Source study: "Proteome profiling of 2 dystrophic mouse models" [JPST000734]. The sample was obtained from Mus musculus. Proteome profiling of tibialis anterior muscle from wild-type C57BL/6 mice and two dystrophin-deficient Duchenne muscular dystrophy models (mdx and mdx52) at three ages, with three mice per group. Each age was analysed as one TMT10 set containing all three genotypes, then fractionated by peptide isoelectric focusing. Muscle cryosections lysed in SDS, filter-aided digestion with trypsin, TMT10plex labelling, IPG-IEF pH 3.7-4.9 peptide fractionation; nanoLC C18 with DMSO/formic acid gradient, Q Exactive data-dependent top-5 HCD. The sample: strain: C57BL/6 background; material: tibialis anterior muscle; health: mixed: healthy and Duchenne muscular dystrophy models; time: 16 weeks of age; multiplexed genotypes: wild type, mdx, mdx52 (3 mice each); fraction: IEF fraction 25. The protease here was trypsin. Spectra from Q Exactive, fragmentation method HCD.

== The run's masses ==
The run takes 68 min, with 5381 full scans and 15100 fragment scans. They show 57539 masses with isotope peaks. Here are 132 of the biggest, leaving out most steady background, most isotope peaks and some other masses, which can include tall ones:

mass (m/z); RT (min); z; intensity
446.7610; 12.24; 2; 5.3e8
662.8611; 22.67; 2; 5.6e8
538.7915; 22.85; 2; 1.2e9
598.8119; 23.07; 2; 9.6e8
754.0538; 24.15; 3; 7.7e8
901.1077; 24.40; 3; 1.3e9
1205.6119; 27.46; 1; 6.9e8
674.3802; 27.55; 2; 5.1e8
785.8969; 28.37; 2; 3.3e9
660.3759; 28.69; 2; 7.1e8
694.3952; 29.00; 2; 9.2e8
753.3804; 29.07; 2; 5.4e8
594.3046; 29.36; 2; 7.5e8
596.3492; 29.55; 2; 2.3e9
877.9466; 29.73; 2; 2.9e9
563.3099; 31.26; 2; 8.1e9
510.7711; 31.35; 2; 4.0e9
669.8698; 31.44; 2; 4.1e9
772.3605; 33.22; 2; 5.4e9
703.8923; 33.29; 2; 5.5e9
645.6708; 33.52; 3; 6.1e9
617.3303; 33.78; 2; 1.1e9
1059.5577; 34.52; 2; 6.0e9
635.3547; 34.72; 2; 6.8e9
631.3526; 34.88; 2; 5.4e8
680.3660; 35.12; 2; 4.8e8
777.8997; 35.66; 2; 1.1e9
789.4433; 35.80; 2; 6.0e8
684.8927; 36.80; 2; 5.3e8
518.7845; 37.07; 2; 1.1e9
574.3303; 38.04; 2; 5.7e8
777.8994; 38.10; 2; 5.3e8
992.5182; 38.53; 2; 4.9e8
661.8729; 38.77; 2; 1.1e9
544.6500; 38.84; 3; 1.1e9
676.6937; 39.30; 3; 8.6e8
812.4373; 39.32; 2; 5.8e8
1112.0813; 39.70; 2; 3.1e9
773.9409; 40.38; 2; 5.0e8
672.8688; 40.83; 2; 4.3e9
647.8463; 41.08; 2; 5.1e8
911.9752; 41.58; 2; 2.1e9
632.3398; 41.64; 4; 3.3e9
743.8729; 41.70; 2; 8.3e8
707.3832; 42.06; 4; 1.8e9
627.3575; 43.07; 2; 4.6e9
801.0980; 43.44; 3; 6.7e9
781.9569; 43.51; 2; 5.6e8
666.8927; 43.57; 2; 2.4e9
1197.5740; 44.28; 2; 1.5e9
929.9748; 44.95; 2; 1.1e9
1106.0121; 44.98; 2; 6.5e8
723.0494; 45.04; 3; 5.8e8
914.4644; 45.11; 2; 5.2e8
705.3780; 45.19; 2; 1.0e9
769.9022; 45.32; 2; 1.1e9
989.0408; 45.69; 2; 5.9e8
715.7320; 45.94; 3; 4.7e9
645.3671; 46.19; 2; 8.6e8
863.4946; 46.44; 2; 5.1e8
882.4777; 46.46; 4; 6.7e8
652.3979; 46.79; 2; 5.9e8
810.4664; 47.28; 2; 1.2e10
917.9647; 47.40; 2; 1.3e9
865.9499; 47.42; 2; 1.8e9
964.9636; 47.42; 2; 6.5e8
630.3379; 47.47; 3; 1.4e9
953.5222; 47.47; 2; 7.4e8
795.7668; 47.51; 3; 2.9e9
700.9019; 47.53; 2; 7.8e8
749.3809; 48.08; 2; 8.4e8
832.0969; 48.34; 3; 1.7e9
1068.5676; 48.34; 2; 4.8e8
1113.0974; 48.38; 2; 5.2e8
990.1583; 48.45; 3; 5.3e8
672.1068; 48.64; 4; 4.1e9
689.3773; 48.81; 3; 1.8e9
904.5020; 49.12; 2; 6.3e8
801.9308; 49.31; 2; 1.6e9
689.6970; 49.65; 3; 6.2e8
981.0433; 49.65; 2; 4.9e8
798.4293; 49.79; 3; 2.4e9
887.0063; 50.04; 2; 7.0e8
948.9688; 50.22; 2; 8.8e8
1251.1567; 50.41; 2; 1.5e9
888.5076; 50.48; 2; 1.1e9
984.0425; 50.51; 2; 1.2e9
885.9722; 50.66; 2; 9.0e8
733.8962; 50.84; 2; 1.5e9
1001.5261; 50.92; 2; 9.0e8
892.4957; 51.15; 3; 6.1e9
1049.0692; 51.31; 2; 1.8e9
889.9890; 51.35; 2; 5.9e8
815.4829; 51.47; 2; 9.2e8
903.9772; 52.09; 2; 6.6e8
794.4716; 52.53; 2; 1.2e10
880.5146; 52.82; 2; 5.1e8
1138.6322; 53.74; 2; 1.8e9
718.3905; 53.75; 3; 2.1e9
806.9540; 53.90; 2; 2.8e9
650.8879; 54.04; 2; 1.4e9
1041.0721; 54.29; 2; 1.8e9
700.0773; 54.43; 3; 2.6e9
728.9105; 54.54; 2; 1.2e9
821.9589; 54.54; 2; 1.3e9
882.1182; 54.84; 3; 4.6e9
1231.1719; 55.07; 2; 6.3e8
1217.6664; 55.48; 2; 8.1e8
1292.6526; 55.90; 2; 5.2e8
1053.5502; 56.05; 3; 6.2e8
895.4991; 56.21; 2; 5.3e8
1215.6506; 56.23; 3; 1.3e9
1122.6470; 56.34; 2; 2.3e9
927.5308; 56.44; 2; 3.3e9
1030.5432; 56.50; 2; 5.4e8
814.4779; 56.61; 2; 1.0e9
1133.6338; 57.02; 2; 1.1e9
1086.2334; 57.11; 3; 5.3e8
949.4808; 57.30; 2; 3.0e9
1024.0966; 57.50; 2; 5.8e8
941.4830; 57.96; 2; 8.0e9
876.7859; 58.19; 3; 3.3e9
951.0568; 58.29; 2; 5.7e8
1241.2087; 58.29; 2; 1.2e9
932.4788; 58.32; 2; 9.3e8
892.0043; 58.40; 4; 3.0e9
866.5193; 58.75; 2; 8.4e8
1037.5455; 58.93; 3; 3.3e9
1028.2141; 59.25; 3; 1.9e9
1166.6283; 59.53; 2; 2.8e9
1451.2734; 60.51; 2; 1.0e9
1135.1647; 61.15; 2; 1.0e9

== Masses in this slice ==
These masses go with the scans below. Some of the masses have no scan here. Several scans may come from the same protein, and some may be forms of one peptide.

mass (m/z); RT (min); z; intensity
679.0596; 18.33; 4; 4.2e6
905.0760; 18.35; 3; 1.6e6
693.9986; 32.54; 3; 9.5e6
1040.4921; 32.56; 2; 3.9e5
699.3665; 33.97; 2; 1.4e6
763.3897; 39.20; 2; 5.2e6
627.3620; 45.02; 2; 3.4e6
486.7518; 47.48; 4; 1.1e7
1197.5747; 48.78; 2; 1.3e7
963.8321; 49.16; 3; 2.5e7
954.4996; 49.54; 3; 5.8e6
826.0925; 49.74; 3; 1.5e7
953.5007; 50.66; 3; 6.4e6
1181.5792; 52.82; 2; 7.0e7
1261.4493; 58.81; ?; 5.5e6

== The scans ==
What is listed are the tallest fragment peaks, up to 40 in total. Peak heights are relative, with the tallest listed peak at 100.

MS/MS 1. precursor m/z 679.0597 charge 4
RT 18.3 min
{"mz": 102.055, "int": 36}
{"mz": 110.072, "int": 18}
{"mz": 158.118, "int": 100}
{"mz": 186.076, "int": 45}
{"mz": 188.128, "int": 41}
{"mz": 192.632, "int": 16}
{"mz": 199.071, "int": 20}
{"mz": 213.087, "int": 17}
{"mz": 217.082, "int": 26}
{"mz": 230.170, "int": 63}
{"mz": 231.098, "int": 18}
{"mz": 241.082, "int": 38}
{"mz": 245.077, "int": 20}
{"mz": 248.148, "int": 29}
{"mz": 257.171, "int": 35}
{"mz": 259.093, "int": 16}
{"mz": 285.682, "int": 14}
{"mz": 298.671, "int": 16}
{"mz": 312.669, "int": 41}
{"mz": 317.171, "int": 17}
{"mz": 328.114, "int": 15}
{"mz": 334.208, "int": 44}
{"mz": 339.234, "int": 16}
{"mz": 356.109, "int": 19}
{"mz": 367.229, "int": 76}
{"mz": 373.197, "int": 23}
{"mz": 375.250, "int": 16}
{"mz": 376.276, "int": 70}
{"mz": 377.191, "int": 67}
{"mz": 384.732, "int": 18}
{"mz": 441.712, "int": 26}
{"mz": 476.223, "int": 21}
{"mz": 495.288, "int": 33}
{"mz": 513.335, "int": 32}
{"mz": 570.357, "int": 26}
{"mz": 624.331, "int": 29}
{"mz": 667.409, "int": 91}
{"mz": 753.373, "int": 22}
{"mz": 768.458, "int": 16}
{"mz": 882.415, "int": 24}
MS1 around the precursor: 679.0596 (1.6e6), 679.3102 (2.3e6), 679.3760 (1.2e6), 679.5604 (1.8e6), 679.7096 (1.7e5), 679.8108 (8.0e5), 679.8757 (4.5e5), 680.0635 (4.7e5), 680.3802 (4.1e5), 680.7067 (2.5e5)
Peptide candidates:
#1 (tmt)-HQEEESETEEDEEDTPGHK(tmt) | 99%
Fragment ions: 667.409 is y4; 367.229 is b1; 376.276 is y1; 377.191 is b4(2+); 230.170 is whole tag; 334.208 is y4(2+); 312.669 is b3(2+); 241.082 is EE-H2O internal; 102.055 is E immonium; 257.171 is y2(2+); 495.288 is b2; 513.335 is y2; 624.331 is b3; 248.148 is b2(2+); 570.357 is y3; 441.712 is b5(2+); 217.082 is ES internal; 882.415 is b5; 753.373 is b4; 476.223 is b6-H2O(2+); 245.077 is ED internal; 199.071 is ES-H2O internal; 231.098 is ET internal; 384.732 is y5(2+); 110.072 is H immonium; 213.087 is ET-H2O internal; 339.234 is a1; 259.093 is EE internal; 768.458 is y5; 285.682 is y3(2+)

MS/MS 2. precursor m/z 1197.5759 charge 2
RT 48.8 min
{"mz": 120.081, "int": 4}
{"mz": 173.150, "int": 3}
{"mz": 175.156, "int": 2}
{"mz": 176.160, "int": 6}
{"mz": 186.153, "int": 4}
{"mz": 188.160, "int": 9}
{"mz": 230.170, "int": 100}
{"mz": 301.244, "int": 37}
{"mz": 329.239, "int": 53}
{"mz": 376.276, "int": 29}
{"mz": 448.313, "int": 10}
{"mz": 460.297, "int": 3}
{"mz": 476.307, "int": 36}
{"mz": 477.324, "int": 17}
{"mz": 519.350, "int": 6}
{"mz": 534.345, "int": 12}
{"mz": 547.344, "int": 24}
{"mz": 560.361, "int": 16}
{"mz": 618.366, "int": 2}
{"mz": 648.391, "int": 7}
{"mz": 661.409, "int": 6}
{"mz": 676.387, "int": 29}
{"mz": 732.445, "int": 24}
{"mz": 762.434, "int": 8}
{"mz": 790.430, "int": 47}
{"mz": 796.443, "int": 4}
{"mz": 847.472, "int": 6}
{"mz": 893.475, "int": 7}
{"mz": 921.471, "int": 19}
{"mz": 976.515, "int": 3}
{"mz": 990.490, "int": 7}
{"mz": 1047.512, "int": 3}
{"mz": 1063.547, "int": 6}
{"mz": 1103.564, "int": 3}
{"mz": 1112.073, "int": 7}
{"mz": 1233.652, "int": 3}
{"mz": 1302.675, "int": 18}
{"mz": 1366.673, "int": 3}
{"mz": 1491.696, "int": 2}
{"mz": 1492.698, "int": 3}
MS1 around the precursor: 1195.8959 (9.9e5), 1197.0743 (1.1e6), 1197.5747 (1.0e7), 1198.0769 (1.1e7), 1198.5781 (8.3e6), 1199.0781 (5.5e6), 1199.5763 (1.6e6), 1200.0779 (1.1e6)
Peptide candidates:
#1 (tmt)-VFAENM(ox)C(cam)GLSEDATM(ox)TK(tmt) | 99%
Fragment ions: 230.170 is whole tag; 329.239 is b1; 790.430 is b5; 301.244 is a1; 476.307 is b2; 676.387 is b4; 376.276 is y1; 547.344 is b3; 732.445 is y5-CH4SO; 477.324 is y2; 560.361 is y3-CH4SO; 448.313 is a2; 762.434 is a5; 648.391 is a4; 661.409 is y4-CH4SO; 1063.547 is y8-CH4SO; 519.350 is a3; 847.472 is y6-CH4SO; 796.443 is y5; 120.081 is F immonium; 1233.652 is y10-CH4SO; 460.297 is y2-NH3; 976.515 is y7-CH4SO

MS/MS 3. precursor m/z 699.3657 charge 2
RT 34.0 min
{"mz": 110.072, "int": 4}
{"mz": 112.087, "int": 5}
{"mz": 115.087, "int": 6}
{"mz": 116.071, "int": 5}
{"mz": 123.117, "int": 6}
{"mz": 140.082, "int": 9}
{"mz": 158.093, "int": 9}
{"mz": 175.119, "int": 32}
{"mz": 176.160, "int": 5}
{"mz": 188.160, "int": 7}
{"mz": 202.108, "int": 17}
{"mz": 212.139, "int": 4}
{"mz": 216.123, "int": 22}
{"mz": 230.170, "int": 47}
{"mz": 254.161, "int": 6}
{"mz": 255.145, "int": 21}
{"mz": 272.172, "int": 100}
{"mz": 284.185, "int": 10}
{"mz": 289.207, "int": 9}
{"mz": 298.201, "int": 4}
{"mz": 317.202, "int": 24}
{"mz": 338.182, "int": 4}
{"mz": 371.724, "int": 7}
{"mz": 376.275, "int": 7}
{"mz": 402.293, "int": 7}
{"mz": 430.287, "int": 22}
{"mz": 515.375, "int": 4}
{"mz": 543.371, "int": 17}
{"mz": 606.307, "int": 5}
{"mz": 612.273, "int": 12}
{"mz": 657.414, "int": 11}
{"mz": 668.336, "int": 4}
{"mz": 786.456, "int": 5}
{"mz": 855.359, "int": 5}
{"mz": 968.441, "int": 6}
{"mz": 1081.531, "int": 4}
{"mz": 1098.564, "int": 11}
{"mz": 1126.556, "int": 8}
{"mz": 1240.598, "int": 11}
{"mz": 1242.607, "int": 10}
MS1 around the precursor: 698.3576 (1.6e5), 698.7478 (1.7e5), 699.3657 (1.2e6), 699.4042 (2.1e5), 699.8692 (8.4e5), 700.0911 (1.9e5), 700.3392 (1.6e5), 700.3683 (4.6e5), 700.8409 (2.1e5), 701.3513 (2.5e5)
Peptide candidates:
#1 (tmt)-SLLNEGD(-h2o)GEPR | 80%
#2 (tmt)-SLLNEGDGE(-h2o)PR | 10%
Fragment ions for the leading candidate: 272.172 is y2; 230.170 is whole tag; 175.119 is y1; 317.202 is b1; 430.287 is b2; 255.145 is y2-NH3; 543.371 is b3; 612.273 is y6; 657.414 is b4; 1098.564 is a9; 158.093 is y1-NH3; 289.207 is a1; 1126.556 is b9; 402.293 is a2; 254.161 is y2-H2O; 968.441 is y9; 786.456 is b5; 112.087 is R-NH3 immonium; 855.359 is y8; 1081.531 is y10; 515.375 is a3

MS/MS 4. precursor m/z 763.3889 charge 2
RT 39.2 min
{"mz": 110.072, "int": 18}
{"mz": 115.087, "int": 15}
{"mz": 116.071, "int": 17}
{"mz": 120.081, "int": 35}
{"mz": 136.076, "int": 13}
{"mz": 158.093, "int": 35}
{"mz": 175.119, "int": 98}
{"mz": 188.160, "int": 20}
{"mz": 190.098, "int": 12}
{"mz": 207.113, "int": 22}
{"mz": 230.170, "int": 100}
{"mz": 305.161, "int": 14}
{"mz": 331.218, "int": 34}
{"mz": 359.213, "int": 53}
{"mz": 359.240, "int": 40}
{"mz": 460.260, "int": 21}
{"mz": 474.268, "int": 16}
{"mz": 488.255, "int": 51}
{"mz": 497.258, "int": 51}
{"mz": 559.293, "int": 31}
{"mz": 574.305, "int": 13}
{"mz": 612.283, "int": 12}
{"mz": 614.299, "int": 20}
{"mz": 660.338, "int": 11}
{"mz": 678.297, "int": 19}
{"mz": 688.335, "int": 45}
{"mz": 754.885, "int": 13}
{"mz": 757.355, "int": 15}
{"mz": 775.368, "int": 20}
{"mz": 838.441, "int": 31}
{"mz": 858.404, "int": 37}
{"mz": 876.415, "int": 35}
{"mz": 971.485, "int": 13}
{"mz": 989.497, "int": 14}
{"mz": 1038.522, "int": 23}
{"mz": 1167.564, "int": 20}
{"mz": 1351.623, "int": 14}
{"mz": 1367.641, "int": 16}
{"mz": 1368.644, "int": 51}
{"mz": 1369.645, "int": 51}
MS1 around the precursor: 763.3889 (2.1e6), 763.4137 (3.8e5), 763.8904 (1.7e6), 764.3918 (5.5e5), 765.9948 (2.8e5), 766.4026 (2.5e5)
Peptide candidates:
#1 (tmt)-EEAESTLQSFR | 99%
Fragment ions: 230.170 is whole tag; 175.119 is y1; 359.213 is b1; 488.255 is b2; 688.335 is b4; 858.404 is b6-H2O; 876.415 is b6; 120.081 is F immonium; 158.093 is y1-NH3; 331.218 is a1; 838.441 is y7; 559.293 is b3; 1038.522 is y9; 460.260 is a2; 775.368 is b5; 1167.564 is y10; 757.355 is b5-H2O; 989.497 is b7; 305.161 is y2-NH3; 971.485 is b7-H2O; 660.338 is a4

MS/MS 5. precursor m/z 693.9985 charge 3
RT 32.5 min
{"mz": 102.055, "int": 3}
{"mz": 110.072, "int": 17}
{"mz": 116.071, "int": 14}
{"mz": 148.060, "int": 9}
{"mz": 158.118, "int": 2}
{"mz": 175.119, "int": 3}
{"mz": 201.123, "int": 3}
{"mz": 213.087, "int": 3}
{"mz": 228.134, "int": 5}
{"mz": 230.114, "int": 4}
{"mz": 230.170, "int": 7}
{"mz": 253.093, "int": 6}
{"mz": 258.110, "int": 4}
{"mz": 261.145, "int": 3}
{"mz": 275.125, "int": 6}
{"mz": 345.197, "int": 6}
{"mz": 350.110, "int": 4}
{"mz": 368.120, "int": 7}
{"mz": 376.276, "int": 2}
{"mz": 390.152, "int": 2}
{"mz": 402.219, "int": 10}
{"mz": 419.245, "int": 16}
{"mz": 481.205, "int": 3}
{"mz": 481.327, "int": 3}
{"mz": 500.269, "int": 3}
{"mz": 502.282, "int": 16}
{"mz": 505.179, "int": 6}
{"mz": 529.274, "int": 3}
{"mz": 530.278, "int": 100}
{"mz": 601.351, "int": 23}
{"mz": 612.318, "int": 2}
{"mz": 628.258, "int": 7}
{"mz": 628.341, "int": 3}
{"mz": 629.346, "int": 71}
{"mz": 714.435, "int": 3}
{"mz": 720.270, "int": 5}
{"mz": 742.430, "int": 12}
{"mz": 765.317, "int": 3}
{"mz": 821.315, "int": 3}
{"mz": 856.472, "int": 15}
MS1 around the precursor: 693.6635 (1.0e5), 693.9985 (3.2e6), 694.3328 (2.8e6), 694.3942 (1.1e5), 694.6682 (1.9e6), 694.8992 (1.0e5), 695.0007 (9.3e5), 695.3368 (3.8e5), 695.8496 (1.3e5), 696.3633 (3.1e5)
Peptide candidates:
#1 (tmt)-DGQVINE(me)TSQHHDDLE | 90%
Fragment ions: 530.278 is b3; 629.346 is b4; 601.351 is a4; 110.072 is H immonium; 502.282 is a3; 856.472 is b6; 742.430 is b5; 402.219 is b2; 148.060 is y1; 230.170 is whole tag; 368.120 is HDD internal; 628.258 is y5; 345.197 is b1; 253.093 is HD internal; 505.179 is HHDD internal; 275.125 is HH internal; 228.134 is QV internal; 258.110 is NE(me) internal; 230.114 is NE(me)-CO internal; 714.435 is a5; 102.055 is E immonium; 261.145 is y2; 481.205 is HDDL internal; 765.317 is y6; 390.152 is HHD internal; 612.318 is b4-NH3

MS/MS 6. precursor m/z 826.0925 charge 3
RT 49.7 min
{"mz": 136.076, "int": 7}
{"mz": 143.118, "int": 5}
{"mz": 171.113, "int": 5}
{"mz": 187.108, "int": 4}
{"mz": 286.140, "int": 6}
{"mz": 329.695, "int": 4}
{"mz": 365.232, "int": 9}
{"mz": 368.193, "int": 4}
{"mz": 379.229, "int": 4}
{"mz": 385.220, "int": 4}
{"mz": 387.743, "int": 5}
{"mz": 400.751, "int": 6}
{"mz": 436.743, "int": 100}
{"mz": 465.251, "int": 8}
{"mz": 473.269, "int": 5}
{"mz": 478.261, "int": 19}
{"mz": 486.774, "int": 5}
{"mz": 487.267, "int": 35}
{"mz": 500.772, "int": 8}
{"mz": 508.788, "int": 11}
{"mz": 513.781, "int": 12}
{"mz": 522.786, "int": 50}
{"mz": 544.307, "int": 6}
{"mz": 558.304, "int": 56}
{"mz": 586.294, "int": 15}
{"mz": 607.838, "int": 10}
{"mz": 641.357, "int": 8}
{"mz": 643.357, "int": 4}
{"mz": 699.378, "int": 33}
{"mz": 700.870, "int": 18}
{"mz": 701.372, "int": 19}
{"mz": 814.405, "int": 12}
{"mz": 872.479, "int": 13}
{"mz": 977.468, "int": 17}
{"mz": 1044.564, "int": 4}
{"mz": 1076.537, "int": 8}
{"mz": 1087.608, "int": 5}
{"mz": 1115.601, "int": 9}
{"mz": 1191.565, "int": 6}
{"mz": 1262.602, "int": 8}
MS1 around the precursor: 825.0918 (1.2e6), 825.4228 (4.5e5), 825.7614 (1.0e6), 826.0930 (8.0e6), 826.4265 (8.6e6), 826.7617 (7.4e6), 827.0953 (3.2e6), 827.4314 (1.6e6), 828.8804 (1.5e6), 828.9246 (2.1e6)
Peptide candidates:
#1 (tmt)-RGTGGVDTAAVADVYDISNID(-h2o)R | 75%
#2 (tmt)-RGTGGVDTAAVADVYDIS(-h2o)NIDR | 5%
Fragment ions for the leading candidate: 436.743 is b7(2+); 558.304 is b10(2+); 522.786 is b9(2+); 487.267 is b8(2+); 699.378 is y6; 701.372 is b13(2+) isotope; 478.261 is b8-H2O(2+); 700.870 is b13(2+); 977.468 is y8; 586.294 is y5; 872.479 is b7; 513.781 is b9-H2O(2+); 814.405 is y7; 607.838 is b11(2+); 1115.601 is b10; 1076.537 is y9; 1262.602 is y11; 641.357 is b5-NH3; 136.076 is Y immonium; 1191.565 is y10; 286.140 is VAD internal; 1087.608 is a10; 143.118 is AV-CO internal; 171.113 is AV internal; 643.357 is b12(2+); 1044.564 is b9; 329.695 is b5(2+); 368.193 is y3-NH3; 379.229 is b6(2+); 385.220 is y3

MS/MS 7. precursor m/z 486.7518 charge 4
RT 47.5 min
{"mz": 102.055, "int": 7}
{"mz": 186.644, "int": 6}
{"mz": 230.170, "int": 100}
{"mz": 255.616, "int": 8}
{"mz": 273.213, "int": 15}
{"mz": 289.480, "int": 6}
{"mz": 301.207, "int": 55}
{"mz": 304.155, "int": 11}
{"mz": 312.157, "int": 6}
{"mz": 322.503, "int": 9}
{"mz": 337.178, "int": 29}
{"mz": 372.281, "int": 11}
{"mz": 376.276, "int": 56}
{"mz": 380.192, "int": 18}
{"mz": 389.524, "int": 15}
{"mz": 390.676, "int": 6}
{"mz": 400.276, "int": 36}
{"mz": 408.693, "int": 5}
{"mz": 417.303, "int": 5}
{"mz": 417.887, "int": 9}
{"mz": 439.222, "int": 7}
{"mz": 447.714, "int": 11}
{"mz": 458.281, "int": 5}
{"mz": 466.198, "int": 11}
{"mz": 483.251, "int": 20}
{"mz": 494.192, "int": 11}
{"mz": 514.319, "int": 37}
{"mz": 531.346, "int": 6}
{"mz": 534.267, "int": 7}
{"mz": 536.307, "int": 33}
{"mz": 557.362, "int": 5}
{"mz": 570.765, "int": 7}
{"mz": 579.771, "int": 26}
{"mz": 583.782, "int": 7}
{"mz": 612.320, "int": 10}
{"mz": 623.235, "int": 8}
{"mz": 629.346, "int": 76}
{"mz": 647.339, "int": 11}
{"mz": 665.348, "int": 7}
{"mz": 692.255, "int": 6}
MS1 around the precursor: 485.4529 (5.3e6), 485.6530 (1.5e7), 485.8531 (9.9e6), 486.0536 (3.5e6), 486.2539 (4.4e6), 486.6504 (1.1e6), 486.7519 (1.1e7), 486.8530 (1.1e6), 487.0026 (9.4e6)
Peptide candidates:
#1 (tmt)-AVNDLGTVEIEC(cam)K(tmt) with a calcium ion in place of two protons (+37.947 Da) (unlocalised) | 90%
Fragment ions: 230.170 is whole tag; 629.346 is b4; 376.276 is y1; 301.207 is b1; 514.319 is b3; 400.276 is b2; 536.307 is y2; 273.213 is a1; 372.281 is a2; 612.320 is b4-NH3; 102.055 is E immonium; 408.693 is y4(2+)

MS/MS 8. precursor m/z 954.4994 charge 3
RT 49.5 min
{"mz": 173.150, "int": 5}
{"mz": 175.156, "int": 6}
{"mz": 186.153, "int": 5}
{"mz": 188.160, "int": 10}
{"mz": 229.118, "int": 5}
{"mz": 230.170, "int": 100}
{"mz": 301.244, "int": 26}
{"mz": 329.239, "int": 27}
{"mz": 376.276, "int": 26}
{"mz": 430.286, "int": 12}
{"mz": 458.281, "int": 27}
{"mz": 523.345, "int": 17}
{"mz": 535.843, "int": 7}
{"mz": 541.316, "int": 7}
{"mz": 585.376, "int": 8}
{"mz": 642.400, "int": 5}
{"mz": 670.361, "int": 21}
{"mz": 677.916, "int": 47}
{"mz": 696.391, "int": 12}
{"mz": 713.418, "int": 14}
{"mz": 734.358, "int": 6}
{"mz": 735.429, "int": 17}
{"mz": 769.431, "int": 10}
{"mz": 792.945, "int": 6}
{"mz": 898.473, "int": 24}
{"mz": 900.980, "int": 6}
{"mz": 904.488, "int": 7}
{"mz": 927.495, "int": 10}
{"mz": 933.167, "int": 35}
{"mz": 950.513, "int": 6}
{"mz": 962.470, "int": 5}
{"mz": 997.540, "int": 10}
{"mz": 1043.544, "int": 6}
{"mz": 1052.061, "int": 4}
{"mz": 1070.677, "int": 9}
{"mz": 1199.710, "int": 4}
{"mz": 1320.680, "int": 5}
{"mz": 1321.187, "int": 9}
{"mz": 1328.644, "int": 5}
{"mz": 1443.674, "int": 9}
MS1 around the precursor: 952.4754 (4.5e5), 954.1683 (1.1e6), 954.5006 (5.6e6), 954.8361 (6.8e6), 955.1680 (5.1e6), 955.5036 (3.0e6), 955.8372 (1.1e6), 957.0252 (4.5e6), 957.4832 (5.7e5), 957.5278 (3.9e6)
Peptide candidates:
#1 (tmt)-VEM(ox)EVEVSEDDANVK(tmt)W(kyn)FK(tmt) | 90%
Fragment ions: 230.170 is whole tag; 677.916 is y7(2+); 933.167 is precursor-CH4SO(3+); 329.239 is b1; 458.281 is b2; 301.244 is a1; 376.276 is y1; 898.473 is b6-CH4SO; 670.361 is b4-CH4SO; 523.345 is y2; 735.429 is y8(2+); 713.418 is y3; 430.286 is a2; 696.391 is y3-NH3; 769.431 is b5-CH4SO; 997.540 is b7-CH4SO; 1070.677 is y4; 1443.674 is b11-CH4SO; 585.376 is y5(2+); 541.316 is b3-CH4SO; 535.843 is y4(2+); 734.358 is b4; 950.513 is y12(2+); 792.945 is y9(2+); 900.980 is y11(2+); 962.470 is b6; 642.400 is y6(2+); 1328.644 is b10-CH4SO; 229.118 is EV internal

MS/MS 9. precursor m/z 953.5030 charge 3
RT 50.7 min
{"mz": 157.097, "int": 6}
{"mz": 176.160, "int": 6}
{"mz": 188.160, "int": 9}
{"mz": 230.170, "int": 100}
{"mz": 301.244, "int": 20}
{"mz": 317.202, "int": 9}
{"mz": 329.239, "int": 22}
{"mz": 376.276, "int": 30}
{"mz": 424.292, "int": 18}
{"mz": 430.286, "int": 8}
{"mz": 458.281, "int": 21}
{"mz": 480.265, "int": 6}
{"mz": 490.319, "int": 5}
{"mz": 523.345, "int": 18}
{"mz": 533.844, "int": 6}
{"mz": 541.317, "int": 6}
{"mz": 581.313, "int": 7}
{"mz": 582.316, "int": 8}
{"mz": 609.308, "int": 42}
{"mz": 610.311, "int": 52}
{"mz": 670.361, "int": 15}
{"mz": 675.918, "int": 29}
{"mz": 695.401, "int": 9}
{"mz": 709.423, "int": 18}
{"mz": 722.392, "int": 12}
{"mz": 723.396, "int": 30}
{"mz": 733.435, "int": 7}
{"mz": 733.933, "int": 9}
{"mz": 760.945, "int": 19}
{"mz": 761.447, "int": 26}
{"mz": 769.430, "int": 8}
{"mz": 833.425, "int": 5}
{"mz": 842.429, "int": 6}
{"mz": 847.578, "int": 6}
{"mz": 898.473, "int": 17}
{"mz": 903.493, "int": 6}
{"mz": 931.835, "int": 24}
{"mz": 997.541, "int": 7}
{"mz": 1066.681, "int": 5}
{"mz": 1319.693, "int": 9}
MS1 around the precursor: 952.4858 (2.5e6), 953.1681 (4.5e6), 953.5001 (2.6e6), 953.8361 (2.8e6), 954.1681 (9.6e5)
Peptide candidates:
#1 (tmt)-VEM(ox)EVEVSEDDANVK(tmt)WFK(tmt) as its M+1 isotope | 99%
Fragment ions: 230.170 is whole tag; 376.276 is y1; 675.918 is y7(2+); 931.835 is precursor-CH4SO(3+); 329.239 is b1; 458.281 is b2; 301.244 is a1; 523.345 is y2; 709.423 is y3; 898.473 is b6-CH4SO; 670.361 is b4-CH4SO; 733.933 is y8(2+) isotope; 430.286 is a2; 769.430 is b5-CH4SO; 733.435 is y8(2+); 997.541 is b7-CH4SO; 533.844 is y4(2+); 541.317 is b3-CH4SO; 1066.681 is y4; 833.425 is b5

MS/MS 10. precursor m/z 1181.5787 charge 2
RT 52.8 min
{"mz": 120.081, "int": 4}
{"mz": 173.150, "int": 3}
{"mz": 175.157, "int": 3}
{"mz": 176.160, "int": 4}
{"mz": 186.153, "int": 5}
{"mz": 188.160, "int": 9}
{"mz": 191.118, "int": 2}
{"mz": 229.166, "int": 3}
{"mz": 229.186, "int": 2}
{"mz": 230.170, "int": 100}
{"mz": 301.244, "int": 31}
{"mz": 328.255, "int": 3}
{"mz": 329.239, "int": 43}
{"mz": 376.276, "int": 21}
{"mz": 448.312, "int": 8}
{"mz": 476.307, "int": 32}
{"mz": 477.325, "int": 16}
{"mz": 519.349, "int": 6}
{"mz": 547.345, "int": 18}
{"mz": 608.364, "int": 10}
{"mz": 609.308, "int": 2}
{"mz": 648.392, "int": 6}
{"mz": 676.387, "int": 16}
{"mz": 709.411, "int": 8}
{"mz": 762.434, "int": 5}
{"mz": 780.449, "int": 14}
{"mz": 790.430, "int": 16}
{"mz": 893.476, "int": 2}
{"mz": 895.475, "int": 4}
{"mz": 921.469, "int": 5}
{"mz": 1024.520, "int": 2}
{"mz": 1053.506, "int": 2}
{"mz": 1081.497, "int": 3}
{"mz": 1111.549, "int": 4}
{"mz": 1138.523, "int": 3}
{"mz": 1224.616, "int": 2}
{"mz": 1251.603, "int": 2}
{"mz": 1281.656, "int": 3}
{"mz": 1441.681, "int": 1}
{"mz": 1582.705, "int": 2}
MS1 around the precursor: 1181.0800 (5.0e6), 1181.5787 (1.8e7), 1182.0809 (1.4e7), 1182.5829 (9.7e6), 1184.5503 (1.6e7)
Against scan 2, this peptide measures about 31.99 Da lighter. Recurring here: that scan's b1, b2, b3, b4, b5, y1 and y2.
Peptide candidates:
#1 (tmt)-VFAENMC(cam)GLSEDATMTK(tmt) | 99%
Fragment ions: 230.170 is whole tag; 329.239 is b1; 476.307 is b2; 301.244 is a1; 376.276 is y1; 547.345 is b3; 790.430 is b5; 477.325 is y2; 676.387 is b4; 780.449 is y5; 608.364 is y3; 709.411 is y4; 448.312 is a2; 648.392 is a4; 519.349 is a3; 762.434 is y5-H2O; 921.469 is b6; 1111.549 is y8; 895.475 is y6; 120.081 is F immonium; 1138.523 is b8; 1081.497 is b7; 1281.656 is y10; 893.476 is a6; 1053.506 is a7; 1582.705 is b12; 1024.520 is y7; 1251.603 is b9; 1441.681 is y11

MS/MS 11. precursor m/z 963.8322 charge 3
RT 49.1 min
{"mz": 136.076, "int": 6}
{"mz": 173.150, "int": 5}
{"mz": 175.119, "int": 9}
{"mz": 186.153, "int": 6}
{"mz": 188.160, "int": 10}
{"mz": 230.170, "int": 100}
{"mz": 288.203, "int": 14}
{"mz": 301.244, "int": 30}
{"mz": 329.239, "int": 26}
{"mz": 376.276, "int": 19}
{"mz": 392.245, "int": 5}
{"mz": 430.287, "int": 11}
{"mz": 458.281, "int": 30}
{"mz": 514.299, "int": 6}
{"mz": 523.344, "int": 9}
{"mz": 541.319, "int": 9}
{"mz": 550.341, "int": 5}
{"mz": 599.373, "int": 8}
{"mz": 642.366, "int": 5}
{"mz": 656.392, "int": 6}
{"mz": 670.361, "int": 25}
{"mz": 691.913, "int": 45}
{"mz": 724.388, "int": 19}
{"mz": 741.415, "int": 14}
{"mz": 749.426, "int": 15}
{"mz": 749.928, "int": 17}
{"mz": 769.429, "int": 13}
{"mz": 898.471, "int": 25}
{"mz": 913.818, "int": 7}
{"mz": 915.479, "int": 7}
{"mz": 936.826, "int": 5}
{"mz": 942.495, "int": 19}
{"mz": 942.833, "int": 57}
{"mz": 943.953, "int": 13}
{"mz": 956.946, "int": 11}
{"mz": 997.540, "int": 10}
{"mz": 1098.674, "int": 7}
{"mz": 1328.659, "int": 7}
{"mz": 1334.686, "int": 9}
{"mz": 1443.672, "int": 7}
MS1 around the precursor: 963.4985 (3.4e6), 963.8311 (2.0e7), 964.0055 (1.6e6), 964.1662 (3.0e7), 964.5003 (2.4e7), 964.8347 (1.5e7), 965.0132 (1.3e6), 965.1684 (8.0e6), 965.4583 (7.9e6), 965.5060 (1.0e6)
Compared with scan 8, the neutral mass is about 28.00 Da heavier. The peaks in common include that scan's b1, b2, y1 and y2. Moved by the same mass, divided by the ion's charge: scan 8's y3 to 741.415, y4 to 1098.674, y5(2+) to 599.373, y6(2+) to 656.392, y7(2+) to 691.913.
Peptide candidates:
#1 (tmt)-VEM(ox)EVEVSEDDANVK(tmt)W(diox)FK(tmt) | 90%
Fragment ions: 230.170 is whole tag; 942.833 is precursor-CH4SO(3+) isotope; 691.913 is y7(2+); 301.244 is a1; 458.281 is b2; 329.239 is b1; 898.471 is b6-CH4SO; 670.361 is b4-CH4SO; 724.388 is y3-NH3; 376.276 is y1; 942.495 is precursor-CH4SO(3+); 749.928 is y8(2+) isotope; 749.426 is y8(2+); 741.415 is y3; 769.429 is b5-CH4SO; 430.287 is a2; 997.540 is b7-CH4SO; 523.344 is y2; 541.319 is b3-CH4SO; 599.373 is y5(2+); 1443.672 is b11-CH4SO; 1098.674 is y4; 656.392 is y6(2+)

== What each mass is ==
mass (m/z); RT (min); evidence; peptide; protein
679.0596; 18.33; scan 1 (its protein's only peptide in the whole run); (tmt)-HQEEESETEEDEEDTPGHK(tmt); FLG2 of Homo sapiens, a contaminant (rests on one peptide)
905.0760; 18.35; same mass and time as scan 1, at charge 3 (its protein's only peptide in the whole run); (tmt)-HQEEESETEEDEEDTPGHK(tmt); FLG2 of Homo sapiens, a contaminant (rests on one peptide)
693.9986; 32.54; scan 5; (tmt)-DGQVINE(me)TSQHHDDLE; Vim
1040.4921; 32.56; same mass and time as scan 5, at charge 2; (tmt)-DGQVINE(me)TSQHHDDLE; Vim
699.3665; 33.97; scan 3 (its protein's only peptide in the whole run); (tmt)-SLLNEGD(-h2o)GEPR (site uncertain); Armt1 (rests on one peptide)
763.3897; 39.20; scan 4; (tmt)-EEAESTLQSFR; Vim
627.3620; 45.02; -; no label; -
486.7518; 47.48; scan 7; (tmt)-AVNDLGTVEIEC(cam)K(tmt) with a calcium ion in place of two protons (+37.947 Da); the site is not settled; Mybpc1
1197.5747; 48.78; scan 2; (tmt)-VFAENM(ox)C(cam)GLSEDATM(ox)TK(tmt); Mybpc1
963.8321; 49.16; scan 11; (tmt)-VEM(ox)EVEVSEDDANVK(tmt)W(diox)FK(tmt); Mybpc1
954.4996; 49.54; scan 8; (tmt)-VEM(ox)EVEVSEDDANVK(tmt)W(kyn)FK(tmt); Mybpc1
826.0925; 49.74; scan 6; (tmt)-RGTGGVDTAAVADVYDISNID(-h2o)R (uncertain); Ckmt2, if the peptide is right
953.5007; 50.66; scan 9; (tmt)-VEM(ox)EVEVSEDDANVK(tmt)WFK(tmt) as its M+1 isotope; Mybpc1
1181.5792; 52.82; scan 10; (tmt)-VFAENMC(cam)GLSEDATMTK(tmt); Mybpc1
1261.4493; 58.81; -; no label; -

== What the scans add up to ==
- Scans 2, 7, 8, 9, 10 and 11: 3 peptides of Myosin-binding protein C, slow-type (Mybpc1, A0A571BEN1). These scans cover residues 346-363, 974-990 and 1090-1102 of its 1139 residues.
- Scans 4 and 5: 2 peptides of Vimentin (Vim, P20152). These scans cover residues 197-207 and 451-466 of its 466 residues.